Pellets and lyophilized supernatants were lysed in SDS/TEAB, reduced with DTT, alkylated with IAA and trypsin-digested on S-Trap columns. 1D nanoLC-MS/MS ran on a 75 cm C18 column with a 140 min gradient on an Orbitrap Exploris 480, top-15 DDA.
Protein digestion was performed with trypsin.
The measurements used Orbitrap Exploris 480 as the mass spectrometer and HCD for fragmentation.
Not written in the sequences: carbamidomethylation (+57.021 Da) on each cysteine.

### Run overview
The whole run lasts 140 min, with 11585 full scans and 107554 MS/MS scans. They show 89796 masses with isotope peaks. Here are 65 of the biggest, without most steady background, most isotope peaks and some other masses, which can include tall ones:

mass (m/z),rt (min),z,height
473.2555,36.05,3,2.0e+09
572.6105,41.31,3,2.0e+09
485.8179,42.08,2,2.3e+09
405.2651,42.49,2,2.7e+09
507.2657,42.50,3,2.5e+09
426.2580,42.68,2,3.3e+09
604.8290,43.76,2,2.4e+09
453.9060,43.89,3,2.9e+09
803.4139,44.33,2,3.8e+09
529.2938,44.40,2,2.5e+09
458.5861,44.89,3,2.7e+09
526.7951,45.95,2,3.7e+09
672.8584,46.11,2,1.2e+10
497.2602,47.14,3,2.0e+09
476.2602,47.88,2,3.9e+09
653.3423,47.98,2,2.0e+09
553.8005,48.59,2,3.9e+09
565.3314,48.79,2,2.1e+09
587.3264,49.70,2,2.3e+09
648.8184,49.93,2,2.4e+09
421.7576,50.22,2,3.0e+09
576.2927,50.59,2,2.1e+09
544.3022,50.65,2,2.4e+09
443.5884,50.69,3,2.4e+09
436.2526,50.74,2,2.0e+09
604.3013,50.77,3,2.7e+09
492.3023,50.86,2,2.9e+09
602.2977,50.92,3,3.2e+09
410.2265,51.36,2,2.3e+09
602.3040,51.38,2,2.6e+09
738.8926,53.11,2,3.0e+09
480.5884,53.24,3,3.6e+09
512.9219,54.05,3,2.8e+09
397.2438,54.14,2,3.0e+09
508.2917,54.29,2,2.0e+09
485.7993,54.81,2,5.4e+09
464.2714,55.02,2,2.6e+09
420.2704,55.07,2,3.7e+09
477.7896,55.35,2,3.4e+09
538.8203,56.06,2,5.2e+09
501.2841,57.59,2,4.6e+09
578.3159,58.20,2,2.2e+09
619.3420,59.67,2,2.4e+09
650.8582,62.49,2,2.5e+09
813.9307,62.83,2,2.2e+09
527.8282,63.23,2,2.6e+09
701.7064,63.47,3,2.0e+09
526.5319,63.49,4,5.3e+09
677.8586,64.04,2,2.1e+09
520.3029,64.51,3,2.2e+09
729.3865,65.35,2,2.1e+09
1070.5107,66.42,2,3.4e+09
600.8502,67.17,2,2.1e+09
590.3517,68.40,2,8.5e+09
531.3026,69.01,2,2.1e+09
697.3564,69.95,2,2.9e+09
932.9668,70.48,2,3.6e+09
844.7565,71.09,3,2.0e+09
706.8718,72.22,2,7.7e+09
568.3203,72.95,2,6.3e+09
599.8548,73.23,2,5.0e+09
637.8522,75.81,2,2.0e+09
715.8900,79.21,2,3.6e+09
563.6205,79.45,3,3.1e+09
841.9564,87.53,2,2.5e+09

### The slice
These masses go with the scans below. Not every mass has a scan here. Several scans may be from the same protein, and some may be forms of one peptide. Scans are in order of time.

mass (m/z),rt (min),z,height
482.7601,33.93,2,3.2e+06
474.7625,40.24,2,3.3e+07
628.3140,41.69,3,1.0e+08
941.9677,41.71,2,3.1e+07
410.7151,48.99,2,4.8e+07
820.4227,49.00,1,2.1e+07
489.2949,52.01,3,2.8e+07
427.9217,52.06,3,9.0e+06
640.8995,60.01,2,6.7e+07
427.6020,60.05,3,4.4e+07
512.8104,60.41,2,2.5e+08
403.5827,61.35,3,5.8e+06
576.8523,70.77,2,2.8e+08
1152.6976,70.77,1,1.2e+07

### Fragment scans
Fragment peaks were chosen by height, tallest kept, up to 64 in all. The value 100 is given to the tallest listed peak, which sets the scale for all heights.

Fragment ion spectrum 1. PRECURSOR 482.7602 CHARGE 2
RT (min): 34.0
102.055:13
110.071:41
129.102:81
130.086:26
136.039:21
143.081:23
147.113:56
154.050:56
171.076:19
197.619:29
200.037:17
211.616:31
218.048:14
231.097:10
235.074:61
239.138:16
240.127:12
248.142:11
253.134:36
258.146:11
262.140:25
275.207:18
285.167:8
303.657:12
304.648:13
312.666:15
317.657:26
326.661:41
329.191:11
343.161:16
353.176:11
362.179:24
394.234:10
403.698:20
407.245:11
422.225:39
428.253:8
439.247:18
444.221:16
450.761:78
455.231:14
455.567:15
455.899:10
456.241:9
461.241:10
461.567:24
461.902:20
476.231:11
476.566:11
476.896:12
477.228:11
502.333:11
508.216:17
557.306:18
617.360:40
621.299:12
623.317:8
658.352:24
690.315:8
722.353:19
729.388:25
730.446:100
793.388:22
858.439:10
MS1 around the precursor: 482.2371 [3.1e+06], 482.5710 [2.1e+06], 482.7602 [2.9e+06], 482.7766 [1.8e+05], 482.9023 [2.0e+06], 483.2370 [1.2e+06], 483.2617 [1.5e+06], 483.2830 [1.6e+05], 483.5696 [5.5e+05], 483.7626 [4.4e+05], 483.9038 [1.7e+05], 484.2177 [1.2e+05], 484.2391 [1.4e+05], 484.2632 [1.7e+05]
Interpretation: SM[Oxidation]IDNIKK, 99%
Fragment annotation: 147.113 y_1; 275.207 y_2; 502.333 y_4; 617.360 y_5; 730.446 y_6; 439.247 y_7^2; 235.074 b_2; 690.315 b_6; 129.102 y_1-H2O; 130.086 y_1-NH3; 407.245 y_7-CH4SO^2; 171.076 b_2-CH4SO; 450.761 parent-CH4SO^2; 343.161 internal IDN; 456.241 internal IDNI
Likely co-fragmented peptide: RAGHTEATIDM[Oxidation]AR, 3+, precursor 482.24. Ions: 285.167 b_3; 422.225 b_4; 508.216 y_4; 621.299 y_5; 722.353 y_6; 793.388 y_7

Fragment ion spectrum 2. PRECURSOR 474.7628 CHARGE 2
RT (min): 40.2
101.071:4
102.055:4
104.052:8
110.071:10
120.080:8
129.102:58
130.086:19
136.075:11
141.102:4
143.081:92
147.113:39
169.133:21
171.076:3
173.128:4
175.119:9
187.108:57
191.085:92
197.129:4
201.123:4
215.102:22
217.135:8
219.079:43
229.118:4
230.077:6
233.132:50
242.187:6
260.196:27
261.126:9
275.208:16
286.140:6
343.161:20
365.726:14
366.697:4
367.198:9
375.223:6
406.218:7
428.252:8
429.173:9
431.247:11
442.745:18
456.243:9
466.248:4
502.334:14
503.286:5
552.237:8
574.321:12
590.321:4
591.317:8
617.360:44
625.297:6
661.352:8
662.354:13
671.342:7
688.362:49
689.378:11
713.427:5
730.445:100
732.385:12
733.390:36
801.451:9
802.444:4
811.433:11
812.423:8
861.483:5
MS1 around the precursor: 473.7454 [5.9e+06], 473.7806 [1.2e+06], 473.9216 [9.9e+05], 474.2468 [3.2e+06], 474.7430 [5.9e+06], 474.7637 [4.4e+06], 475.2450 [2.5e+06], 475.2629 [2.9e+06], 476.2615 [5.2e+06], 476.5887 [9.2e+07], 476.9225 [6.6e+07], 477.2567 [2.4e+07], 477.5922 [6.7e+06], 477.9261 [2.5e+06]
Compared with scan 1, this peptide measures about 15.99 Da lighter. The peaks in common include that scan's y_1, y_2, y_4, y_5 and y_6. Moved by the same mass, divided by the ion's charge: scan 1's b_2 to 219.079, y_7^2 to 431.247.
Interpretation: SMIDNIKK, 99%
Fragment annotation: 147.113 y_1; 275.208 y_2; 502.334 y_4; 617.360 y_5; 730.445 y_6; 365.726 y_6^2; 861.483 y_7; 431.247 y_7^2; 219.079 b_2; 129.102 y_1-H2O; 130.086 y_1-NH3; 191.085 a_2; 466.248 parent-NH3^2; 343.161 internal IDN; 456.243 internal IDNI; 104.052 imm. M
Likely co-fragmented peptide: M[Oxidation]INAQDIK, 2+, precursor 474.74. Ions: 260.196 y_2; 261.126 b_2; 375.223 y_3; 503.286 y_4; 574.321 y_5; 688.362 y_6

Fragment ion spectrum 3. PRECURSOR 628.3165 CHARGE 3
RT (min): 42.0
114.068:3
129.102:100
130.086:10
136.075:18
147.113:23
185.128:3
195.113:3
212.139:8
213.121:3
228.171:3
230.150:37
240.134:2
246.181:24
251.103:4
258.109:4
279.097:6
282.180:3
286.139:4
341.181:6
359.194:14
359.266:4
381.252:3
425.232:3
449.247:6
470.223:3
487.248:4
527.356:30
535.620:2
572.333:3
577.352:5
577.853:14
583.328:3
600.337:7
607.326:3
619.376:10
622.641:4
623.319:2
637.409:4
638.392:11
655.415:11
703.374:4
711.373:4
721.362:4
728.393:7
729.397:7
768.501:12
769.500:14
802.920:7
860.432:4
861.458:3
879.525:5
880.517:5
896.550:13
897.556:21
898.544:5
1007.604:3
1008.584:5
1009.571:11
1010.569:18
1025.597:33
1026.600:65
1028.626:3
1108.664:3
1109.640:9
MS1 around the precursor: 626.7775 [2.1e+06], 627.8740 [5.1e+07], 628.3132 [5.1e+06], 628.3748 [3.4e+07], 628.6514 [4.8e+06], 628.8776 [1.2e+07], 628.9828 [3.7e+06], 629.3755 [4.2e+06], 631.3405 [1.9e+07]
Interpretation: YDAQKEIADKNFQNAK, 90%
Fragment annotation: 147.113 y_1; 721.362 y_6; 425.232 y_7^2; 703.374 y_12^2; 802.920 y_14^2; 535.620 y_14^3; 860.432 y_15^2; 279.097 b_2; 129.102 y_1-H2O; 130.086 y_1-NH3; 251.103 a_2; 622.641 parent-NH3^3; 136.075 imm. Y
Likely co-fragmented peptide: TKEQIQPAIVK, 2+, precursor 627.87. Ions: 230.150 b_2; 246.181 y_2; 359.194 b_3; 359.266 y_3; 487.248 b_4; 527.356 y_5; 600.337 b_5; 655.415 y_6; 728.393 b_6; 768.501 y_7; 896.550 y_8; 1009.571 b_9; 1025.597 y_9

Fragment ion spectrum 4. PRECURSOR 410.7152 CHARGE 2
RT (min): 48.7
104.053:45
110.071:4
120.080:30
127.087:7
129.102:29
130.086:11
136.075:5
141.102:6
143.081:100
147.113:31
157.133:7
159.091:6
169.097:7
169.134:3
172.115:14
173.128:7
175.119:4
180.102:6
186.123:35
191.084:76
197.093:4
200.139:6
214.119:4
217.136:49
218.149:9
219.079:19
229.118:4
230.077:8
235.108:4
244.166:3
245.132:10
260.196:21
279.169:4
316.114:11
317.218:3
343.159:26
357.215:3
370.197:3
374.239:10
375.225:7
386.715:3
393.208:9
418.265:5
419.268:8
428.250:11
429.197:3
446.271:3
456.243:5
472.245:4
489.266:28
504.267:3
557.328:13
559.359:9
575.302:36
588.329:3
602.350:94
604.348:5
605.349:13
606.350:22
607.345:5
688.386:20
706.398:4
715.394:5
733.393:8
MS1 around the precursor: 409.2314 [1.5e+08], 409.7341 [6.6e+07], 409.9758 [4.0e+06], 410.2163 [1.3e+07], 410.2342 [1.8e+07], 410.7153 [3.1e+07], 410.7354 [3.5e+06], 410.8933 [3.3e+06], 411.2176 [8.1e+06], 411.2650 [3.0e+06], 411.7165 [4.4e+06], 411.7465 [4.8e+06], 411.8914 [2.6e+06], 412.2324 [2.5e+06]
Relative to scan 2, this peptide measures about 128.10 Da lighter. Recurring here: scan 2's b_2 and y_1. Moved by the same mass: scan 2's y_4 to 374.239 (y_3 here), y_5 to 489.266 (y_4 here), y_6 to 602.350 (y_5 here), y_7 to 733.393 (y_6 here).
Interpretation: SMIDNIK, 95%
Fragment annotation: 147.113 y_1; 260.196 y_2; 374.239 y_3; 489.266 y_4; 602.350 y_5; 733.393 y_6; 219.079 b_2; 129.102 y_1-H2O; 130.086 y_1-NH3; 357.215 y_3-NH3; 472.245 y_4-NH3; 191.084 a_2; 343.159 internal IDN; 456.243 internal IDNI; 104.053 imm. M
Likely co-fragmented peptide: MLAEDLK, 2+, precursor 410.22. Ions: 245.132 b_2; 375.225 y_3; 504.267 y_4; 575.302 y_5; 688.386 y_6

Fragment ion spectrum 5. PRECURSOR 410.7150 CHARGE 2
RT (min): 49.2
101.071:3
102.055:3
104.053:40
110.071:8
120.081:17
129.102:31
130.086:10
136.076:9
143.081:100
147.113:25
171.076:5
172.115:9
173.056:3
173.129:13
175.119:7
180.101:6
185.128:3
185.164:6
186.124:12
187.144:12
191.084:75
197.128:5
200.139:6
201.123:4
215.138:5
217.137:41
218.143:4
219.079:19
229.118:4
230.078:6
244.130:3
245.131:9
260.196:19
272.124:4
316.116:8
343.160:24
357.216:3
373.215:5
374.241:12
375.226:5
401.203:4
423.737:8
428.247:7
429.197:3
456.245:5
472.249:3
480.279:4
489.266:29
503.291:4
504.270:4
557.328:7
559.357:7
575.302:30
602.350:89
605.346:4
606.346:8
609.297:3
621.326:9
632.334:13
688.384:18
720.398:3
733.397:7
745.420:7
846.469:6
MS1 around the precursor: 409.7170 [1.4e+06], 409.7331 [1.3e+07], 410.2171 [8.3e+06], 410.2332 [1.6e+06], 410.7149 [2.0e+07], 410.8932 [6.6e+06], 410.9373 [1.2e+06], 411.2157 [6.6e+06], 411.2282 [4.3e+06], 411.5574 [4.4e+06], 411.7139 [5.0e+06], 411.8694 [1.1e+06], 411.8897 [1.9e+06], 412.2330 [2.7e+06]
Same precursor as scan 4 and at about the same time. The peaks in common include that scan's b_2, y_1, y_2, y_3, y_4, y_5 and y_6.
Interpretation: SMIDNIK, 95%
Fragment annotation: 147.113 y_1; 260.196 y_2; 374.241 y_3; 489.266 y_4; 602.350 y_5; 733.397 y_6; 219.079 b_2; 129.102 y_1-H2O; 130.086 y_1-NH3; 357.216 y_3-NH3; 191.084 a_2; 343.160 internal IDN; 456.245 internal IDNI; 104.053 imm. M

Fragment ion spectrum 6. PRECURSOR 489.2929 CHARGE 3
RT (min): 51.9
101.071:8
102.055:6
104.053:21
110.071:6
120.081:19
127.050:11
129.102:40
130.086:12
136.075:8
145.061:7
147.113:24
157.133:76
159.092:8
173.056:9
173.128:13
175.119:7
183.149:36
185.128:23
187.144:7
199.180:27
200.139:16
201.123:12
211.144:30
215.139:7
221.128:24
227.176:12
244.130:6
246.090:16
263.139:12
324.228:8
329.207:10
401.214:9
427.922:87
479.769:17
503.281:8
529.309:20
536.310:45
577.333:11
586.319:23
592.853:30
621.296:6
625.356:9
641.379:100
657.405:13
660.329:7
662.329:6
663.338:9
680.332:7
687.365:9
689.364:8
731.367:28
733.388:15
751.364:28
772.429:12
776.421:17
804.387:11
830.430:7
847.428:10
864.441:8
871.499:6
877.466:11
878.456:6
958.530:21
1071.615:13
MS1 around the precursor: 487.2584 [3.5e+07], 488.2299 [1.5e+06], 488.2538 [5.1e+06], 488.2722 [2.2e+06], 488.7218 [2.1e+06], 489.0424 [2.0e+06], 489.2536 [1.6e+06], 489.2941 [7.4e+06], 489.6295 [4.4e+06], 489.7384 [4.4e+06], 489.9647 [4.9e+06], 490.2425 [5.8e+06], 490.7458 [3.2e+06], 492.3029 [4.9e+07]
Interpretation: ALPLLSVDKPREK, 90%
Fragment annotation: 147.113 y_1; 529.309 y_4; 657.405 y_5; 329.207 y_5^2; 772.429 y_6; 871.499 y_7; 958.530 y_8; 479.769 y_8^2; 1071.615 y_9; 536.310 y_9^2; 592.853 y_10^2; 641.379 y_11^2; 427.922 y_11^3; 185.128 b_2; 129.102 y_1-H2O; 130.086 y_1-NH3; 157.133 a_2; 324.228 internal LPL; 625.356 internal PLLSVD; 102.055 imm. E

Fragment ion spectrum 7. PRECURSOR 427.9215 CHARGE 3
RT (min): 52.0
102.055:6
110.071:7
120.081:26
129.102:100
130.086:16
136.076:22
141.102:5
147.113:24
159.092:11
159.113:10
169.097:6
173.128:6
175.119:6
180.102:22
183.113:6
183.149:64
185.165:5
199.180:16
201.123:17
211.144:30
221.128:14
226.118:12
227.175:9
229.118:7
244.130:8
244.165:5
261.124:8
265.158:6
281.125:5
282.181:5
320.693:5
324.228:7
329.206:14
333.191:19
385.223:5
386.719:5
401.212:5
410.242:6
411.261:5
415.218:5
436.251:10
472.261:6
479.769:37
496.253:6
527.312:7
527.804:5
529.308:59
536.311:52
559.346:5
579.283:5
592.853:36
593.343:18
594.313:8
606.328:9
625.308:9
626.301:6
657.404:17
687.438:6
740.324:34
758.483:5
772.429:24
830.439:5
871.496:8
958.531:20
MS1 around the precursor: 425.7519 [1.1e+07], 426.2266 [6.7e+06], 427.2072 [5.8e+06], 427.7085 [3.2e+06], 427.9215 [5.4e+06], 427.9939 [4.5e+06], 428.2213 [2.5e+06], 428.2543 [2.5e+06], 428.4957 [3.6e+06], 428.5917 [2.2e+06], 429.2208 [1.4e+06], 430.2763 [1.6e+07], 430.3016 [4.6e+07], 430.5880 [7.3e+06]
Relative to scan 6, this peptide measures about 184.11 Da lighter. The peaks in common include that scan's y_5, y_5^2, y_6, y_7, y_8, y_8^2, y_9^2 and y_10^2.
Interpretation: PLLSVDKPREK, 99%
Fragment annotation: 147.113 y_1; 529.308 y_4; 265.158 y_4^2; 657.404 y_5; 329.206 y_5^2; 772.429 y_6; 386.719 y_6^2; 871.496 y_7; 436.251 y_7^2; 958.531 y_8; 479.769 y_8^2; 536.311 y_9^2; 592.853 y_10^2; 211.144 b_2; 324.228 b_3; 411.261 b_4; 129.102 y_1-H2O; 130.086 y_1-NH3; 320.693 y_5-NH3^2; 183.149 a_2; 173.128 internal LS-CO; 183.113 internal LS-H2O; 199.180 internal LL-CO; 201.123 internal LS; 227.175 internal LL; 244.130 internal DK; 415.218 internal LSVD; 102.055 imm. E

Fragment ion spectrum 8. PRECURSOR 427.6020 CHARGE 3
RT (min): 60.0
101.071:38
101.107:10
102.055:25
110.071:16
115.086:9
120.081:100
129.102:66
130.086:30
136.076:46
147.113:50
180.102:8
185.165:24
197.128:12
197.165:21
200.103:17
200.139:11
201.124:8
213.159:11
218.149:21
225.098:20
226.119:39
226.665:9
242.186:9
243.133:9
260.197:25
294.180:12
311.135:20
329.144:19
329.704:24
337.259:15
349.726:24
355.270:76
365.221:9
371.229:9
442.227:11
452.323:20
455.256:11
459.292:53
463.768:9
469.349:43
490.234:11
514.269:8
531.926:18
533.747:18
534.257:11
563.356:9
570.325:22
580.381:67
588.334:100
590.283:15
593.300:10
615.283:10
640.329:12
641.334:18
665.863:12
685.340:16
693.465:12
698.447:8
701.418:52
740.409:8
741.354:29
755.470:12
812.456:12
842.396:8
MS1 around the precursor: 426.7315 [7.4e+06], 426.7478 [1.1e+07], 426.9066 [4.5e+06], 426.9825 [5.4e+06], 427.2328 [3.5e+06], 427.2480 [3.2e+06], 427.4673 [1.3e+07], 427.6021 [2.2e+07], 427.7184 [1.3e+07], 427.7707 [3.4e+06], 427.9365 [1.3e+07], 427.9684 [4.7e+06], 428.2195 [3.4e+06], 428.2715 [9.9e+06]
Interpretation: KLLPQIEAQLK, 99%
Fragment annotation: 147.113 y_1; 260.197 y_2; 459.292 y_4; 588.334 y_5; 701.418 y_6; 463.768 y_8^2; 242.186 b_2; 355.270 b_3; 452.323 b_4; 226.665 b_4^2; 580.381 b_5; 693.465 b_6; 129.102 y_1-H2O; 130.086 y_1-NH3; 371.229 y_3-NH3; 570.325 y_5-H2O; 812.456 y_7-NH3; 455.256 y_8-NH3^2; 337.259 b_3-H2O; 218.149 b_4-NH3^2; 563.356 b_5-NH3; 101.107 a_1; 200.103 internal AQ; 226.119 internal PQ; 243.133 internal IE; 311.135 internal EAQ-H2O; 329.144 internal EAQ; 442.227 internal QIEA; 101.071 imm. Q; 102.055 imm. E

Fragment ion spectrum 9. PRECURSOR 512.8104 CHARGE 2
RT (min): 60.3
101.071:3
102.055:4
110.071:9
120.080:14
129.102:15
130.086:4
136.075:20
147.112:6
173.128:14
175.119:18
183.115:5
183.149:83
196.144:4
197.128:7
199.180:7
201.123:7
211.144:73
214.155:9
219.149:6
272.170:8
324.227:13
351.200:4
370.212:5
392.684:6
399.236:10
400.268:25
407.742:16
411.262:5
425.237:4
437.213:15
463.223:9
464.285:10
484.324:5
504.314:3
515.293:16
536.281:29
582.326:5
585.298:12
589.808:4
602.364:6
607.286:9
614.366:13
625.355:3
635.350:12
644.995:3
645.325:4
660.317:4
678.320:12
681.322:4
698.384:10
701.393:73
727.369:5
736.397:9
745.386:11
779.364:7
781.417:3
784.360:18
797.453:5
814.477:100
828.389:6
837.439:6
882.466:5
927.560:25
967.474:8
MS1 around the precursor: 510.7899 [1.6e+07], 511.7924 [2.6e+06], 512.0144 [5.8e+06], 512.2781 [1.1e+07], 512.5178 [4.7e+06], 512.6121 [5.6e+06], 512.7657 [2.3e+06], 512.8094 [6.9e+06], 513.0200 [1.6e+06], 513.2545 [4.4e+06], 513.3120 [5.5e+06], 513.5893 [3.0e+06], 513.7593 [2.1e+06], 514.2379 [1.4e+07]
Against scan 7, the neutral mass is about 257.14 Da lighter. Recurring here: that scan's b_2, b_3 and b_4. Moved by the same mass: scan 7's y_4 to 272.170 (y_2 here), y_5 to 400.268 (y_3 here), y_6 to 515.293 (y_4 here), y_7 to 614.366 (y_5 here), y_8 to 701.393 (y_6 here).
Interpretation: PLLSVDKPR, 99%
Fragment annotation: 175.119 y_1; 272.170 y_2; 400.268 y_3; 515.293 y_4; 614.366 y_5; 701.393 y_6; 351.200 y_6^2; 814.477 y_7; 407.742 y_7^2; 927.560 y_8; 464.285 y_8^2; 211.144 b_2; 324.227 b_3; 411.262 b_4; 625.355 b_6; 797.453 y_7-NH3; 183.149 a_2; 173.128 internal LS-CO; 201.123 internal LS

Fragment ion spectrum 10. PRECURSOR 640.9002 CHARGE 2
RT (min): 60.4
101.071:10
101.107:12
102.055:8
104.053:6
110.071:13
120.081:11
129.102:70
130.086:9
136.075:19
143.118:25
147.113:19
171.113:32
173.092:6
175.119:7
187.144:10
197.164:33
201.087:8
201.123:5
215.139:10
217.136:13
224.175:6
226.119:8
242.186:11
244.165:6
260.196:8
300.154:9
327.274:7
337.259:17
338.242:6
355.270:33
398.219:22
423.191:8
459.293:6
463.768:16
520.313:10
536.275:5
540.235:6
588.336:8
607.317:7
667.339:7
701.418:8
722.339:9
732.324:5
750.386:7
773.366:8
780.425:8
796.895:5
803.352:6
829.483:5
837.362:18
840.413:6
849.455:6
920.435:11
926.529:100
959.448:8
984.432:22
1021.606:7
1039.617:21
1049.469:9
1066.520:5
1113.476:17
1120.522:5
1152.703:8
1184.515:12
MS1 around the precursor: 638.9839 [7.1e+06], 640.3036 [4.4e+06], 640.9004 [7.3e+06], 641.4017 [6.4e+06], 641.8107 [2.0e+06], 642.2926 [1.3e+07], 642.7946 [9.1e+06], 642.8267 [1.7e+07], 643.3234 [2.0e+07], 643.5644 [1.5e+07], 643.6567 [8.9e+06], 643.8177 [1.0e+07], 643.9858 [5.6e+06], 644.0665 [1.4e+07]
The same neutral mass as scan 8, at another charge and at about the same time. Recurring here: that scan's b_2, b_3, y_1, y_2, y_4, y_5, y_6 and y_8^2.
Interpretation: KLLPQIEAQLK, 99%
Fragment annotation: 147.113 y_1; 260.196 y_2; 459.293 y_4; 588.336 y_5; 701.418 y_6; 829.483 y_7; 926.529 y_8; 463.768 y_8^2; 1039.617 y_9; 520.313 y_9^2; 1152.703 y_10; 242.186 b_2; 355.270 b_3; 1021.606 b_9; 129.102 y_1-H2O; 130.086 y_1-NH3; 224.175 b_2-H2O; 337.259 b_3-H2O; 338.242 b_3-NH3; 101.107 a_1; 327.274 a_3; 667.339 internal PQIEAQ; 101.071 imm. Q; 102.055 imm. E

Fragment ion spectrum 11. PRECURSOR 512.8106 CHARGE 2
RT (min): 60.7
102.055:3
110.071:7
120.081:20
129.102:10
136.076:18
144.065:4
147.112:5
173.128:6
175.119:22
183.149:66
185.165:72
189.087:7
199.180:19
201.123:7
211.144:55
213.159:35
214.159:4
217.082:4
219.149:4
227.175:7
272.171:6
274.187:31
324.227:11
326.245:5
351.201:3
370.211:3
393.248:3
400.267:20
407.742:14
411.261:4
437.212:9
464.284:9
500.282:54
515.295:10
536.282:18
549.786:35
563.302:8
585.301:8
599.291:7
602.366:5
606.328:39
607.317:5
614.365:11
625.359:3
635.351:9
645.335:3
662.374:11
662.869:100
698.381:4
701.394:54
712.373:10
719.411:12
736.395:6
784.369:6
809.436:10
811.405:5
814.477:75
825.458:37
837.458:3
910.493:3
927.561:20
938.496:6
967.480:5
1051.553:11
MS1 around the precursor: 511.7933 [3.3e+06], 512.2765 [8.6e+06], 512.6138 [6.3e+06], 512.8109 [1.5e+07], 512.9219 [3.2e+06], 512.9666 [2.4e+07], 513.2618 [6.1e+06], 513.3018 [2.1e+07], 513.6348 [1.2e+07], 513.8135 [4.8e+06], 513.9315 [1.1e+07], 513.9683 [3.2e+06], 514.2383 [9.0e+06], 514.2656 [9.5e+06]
The same precursor as scan 9 and at about the same time. Recurring here: scan 9's y_4, y_5, y_6, y_6^2, y_7, y_7^2, y_8 and y_8^2.
Interpretation: PLLSVDKPR, 99%
Fragment annotation: 175.119 y_1; 272.171 y_2; 400.267 y_3; 515.295 y_4; 614.365 y_5; 701.394 y_6; 351.201 y_6^2; 814.477 y_7; 407.742 y_7^2; 927.561 y_8; 464.284 y_8^2; 211.144 b_2; 324.227 b_3; 411.261 b_4; 625.359 b_6; 393.248 b_4-H2O; 183.149 a_2

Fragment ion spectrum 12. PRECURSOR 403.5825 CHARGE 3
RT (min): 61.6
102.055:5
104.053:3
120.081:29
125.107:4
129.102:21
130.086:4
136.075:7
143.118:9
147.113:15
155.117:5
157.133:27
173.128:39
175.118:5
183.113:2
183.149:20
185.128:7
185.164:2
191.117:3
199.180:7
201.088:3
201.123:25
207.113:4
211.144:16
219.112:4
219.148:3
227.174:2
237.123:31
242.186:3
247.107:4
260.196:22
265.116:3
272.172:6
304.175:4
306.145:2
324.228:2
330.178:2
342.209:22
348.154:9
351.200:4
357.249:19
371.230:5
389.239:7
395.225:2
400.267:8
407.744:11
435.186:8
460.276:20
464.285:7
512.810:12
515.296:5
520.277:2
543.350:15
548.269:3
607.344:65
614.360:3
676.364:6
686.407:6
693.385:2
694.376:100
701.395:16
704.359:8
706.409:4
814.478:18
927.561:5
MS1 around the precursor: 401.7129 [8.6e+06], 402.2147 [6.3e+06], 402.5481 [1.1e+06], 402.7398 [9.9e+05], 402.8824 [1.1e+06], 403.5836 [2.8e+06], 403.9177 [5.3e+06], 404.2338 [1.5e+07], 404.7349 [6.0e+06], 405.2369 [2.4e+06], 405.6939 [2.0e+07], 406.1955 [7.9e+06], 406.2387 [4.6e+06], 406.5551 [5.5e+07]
Relative to scan 11, the neutral mass is about 184.12 Da heavier. The peaks in common include scan 11's y_4, y_5, y_6, y_6^2, y_7, y_7^2, y_8 and y_8^2.
Interpretation: ALPLLSVDKPR, 99%
Fragment annotation: 175.118 y_1; 272.172 y_2; 400.267 y_3; 515.296 y_4; 614.360 y_5; 701.395 y_6; 351.200 y_6^2; 814.478 y_7; 407.744 y_7^2; 927.561 y_8; 464.285 y_8^2; 512.810 y_9^2; 342.209 y_9^3; 185.128 b_2; 157.133 a_2; 324.228 internal LPL
Likely co-fragmented peptide: LSFAEIK, 2+, precursor 404.23. Ions: 147.113 y_1; 201.123 b_2; 260.196 y_2; 389.239 y_3; 460.276 y_4; 548.269 b_5; 607.344 y_5; 694.376 y_6

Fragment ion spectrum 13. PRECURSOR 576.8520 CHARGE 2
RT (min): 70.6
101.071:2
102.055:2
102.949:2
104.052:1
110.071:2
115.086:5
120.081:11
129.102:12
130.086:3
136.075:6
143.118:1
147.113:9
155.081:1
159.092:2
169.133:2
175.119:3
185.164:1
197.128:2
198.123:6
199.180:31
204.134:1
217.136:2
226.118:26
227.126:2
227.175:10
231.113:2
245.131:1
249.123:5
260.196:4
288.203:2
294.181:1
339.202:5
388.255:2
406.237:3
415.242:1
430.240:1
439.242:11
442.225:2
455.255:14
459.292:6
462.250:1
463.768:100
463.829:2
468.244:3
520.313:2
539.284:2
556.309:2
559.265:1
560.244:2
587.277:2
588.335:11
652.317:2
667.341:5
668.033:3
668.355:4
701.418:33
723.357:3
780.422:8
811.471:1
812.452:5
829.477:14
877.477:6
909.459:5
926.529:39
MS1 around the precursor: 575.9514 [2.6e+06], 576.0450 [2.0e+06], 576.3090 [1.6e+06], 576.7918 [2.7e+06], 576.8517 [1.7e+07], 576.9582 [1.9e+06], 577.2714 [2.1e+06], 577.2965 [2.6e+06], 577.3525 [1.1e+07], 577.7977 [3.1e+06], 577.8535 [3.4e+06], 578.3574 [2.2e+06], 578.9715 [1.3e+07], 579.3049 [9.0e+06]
Against scan 8, the neutral mass is about 128.09 Da lighter. The peaks in common include scan 8's y_1, y_2, y_4, y_5, y_6 and y_8^2. Shifted by that mass: that scan's b_3 to 227.175 (b_2 here).
Interpretation: LLPQIEAQLK, 99%
Fragment annotation: 147.113 y_1; 260.196 y_2; 388.255 y_3; 459.292 y_4; 588.335 y_5; 701.418 y_6; 829.477 y_7; 415.242 y_7^2; 926.529 y_8; 463.768 y_8^2; 520.313 y_9^2; 227.175 b_2; 129.102 y_1-H2O; 130.086 y_1-NH3; 811.471 y_7-H2O; 812.452 y_7-NH3; 406.237 y_7-H2O^2; 455.255 y_8-NH3^2; 199.180 a_2; 198.123 internal PQ-CO; 226.118 internal PQ; 339.202 internal LPQ; 468.244 internal PQIE; 539.284 internal PQIEA; 667.341 internal PQIEAQ; 101.071 imm. Q; 102.055 imm. E

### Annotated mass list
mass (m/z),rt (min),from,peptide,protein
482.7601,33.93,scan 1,SM[Oxidation]IDNIKK,Uncharacterized protein (A0A412PDD9)
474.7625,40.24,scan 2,SMIDNIKK,Uncharacterized protein (A0A412PDD9)
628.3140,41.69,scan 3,YDAQKEIADKNFQNAK,Uncharacterized protein (A0A412PDD9)
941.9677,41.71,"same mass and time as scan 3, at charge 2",YDAQKEIADKNFQNAK,Uncharacterized protein (A0A412PDD9)
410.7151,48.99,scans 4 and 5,SMIDNIK,Uncharacterized protein (A0A412PDD9)
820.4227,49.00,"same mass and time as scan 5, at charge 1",SMIDNIK,Uncharacterized protein (A0A412PDD9)
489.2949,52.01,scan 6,ALPLLSVDKPREK,Uncharacterized protein (A0A412PDD9)
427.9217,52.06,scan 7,PLLSVDKPREK,Uncharacterized protein (A0A412PDD9)
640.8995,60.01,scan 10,KLLPQIEAQLK,Uncharacterized protein (A0A412PDD9)
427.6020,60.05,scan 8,KLLPQIEAQLK,Uncharacterized protein (A0A412PDD9)
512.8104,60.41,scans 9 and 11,PLLSVDKPR,Uncharacterized protein (A0A412PDD9)
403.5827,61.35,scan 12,ALPLLSVDKPR,Uncharacterized protein (A0A412PDD9)
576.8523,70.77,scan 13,LLPQIEAQLK,Uncharacterized protein (A0A412PDD9)
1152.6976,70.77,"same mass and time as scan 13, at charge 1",LLPQIEAQLK,Uncharacterized protein (A0A412PDD9)

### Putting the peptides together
- Scans 1, 2, 3, 4, 5, 6, 7, 8, 9, 10, 11, 12 and 13: 9 peptides of Uncharacterized protein (DWX27_04630, A0A412PDD9, Bacteroides intestinalis). These scans cover residues 200-215 and 221-251 of its 251 residues.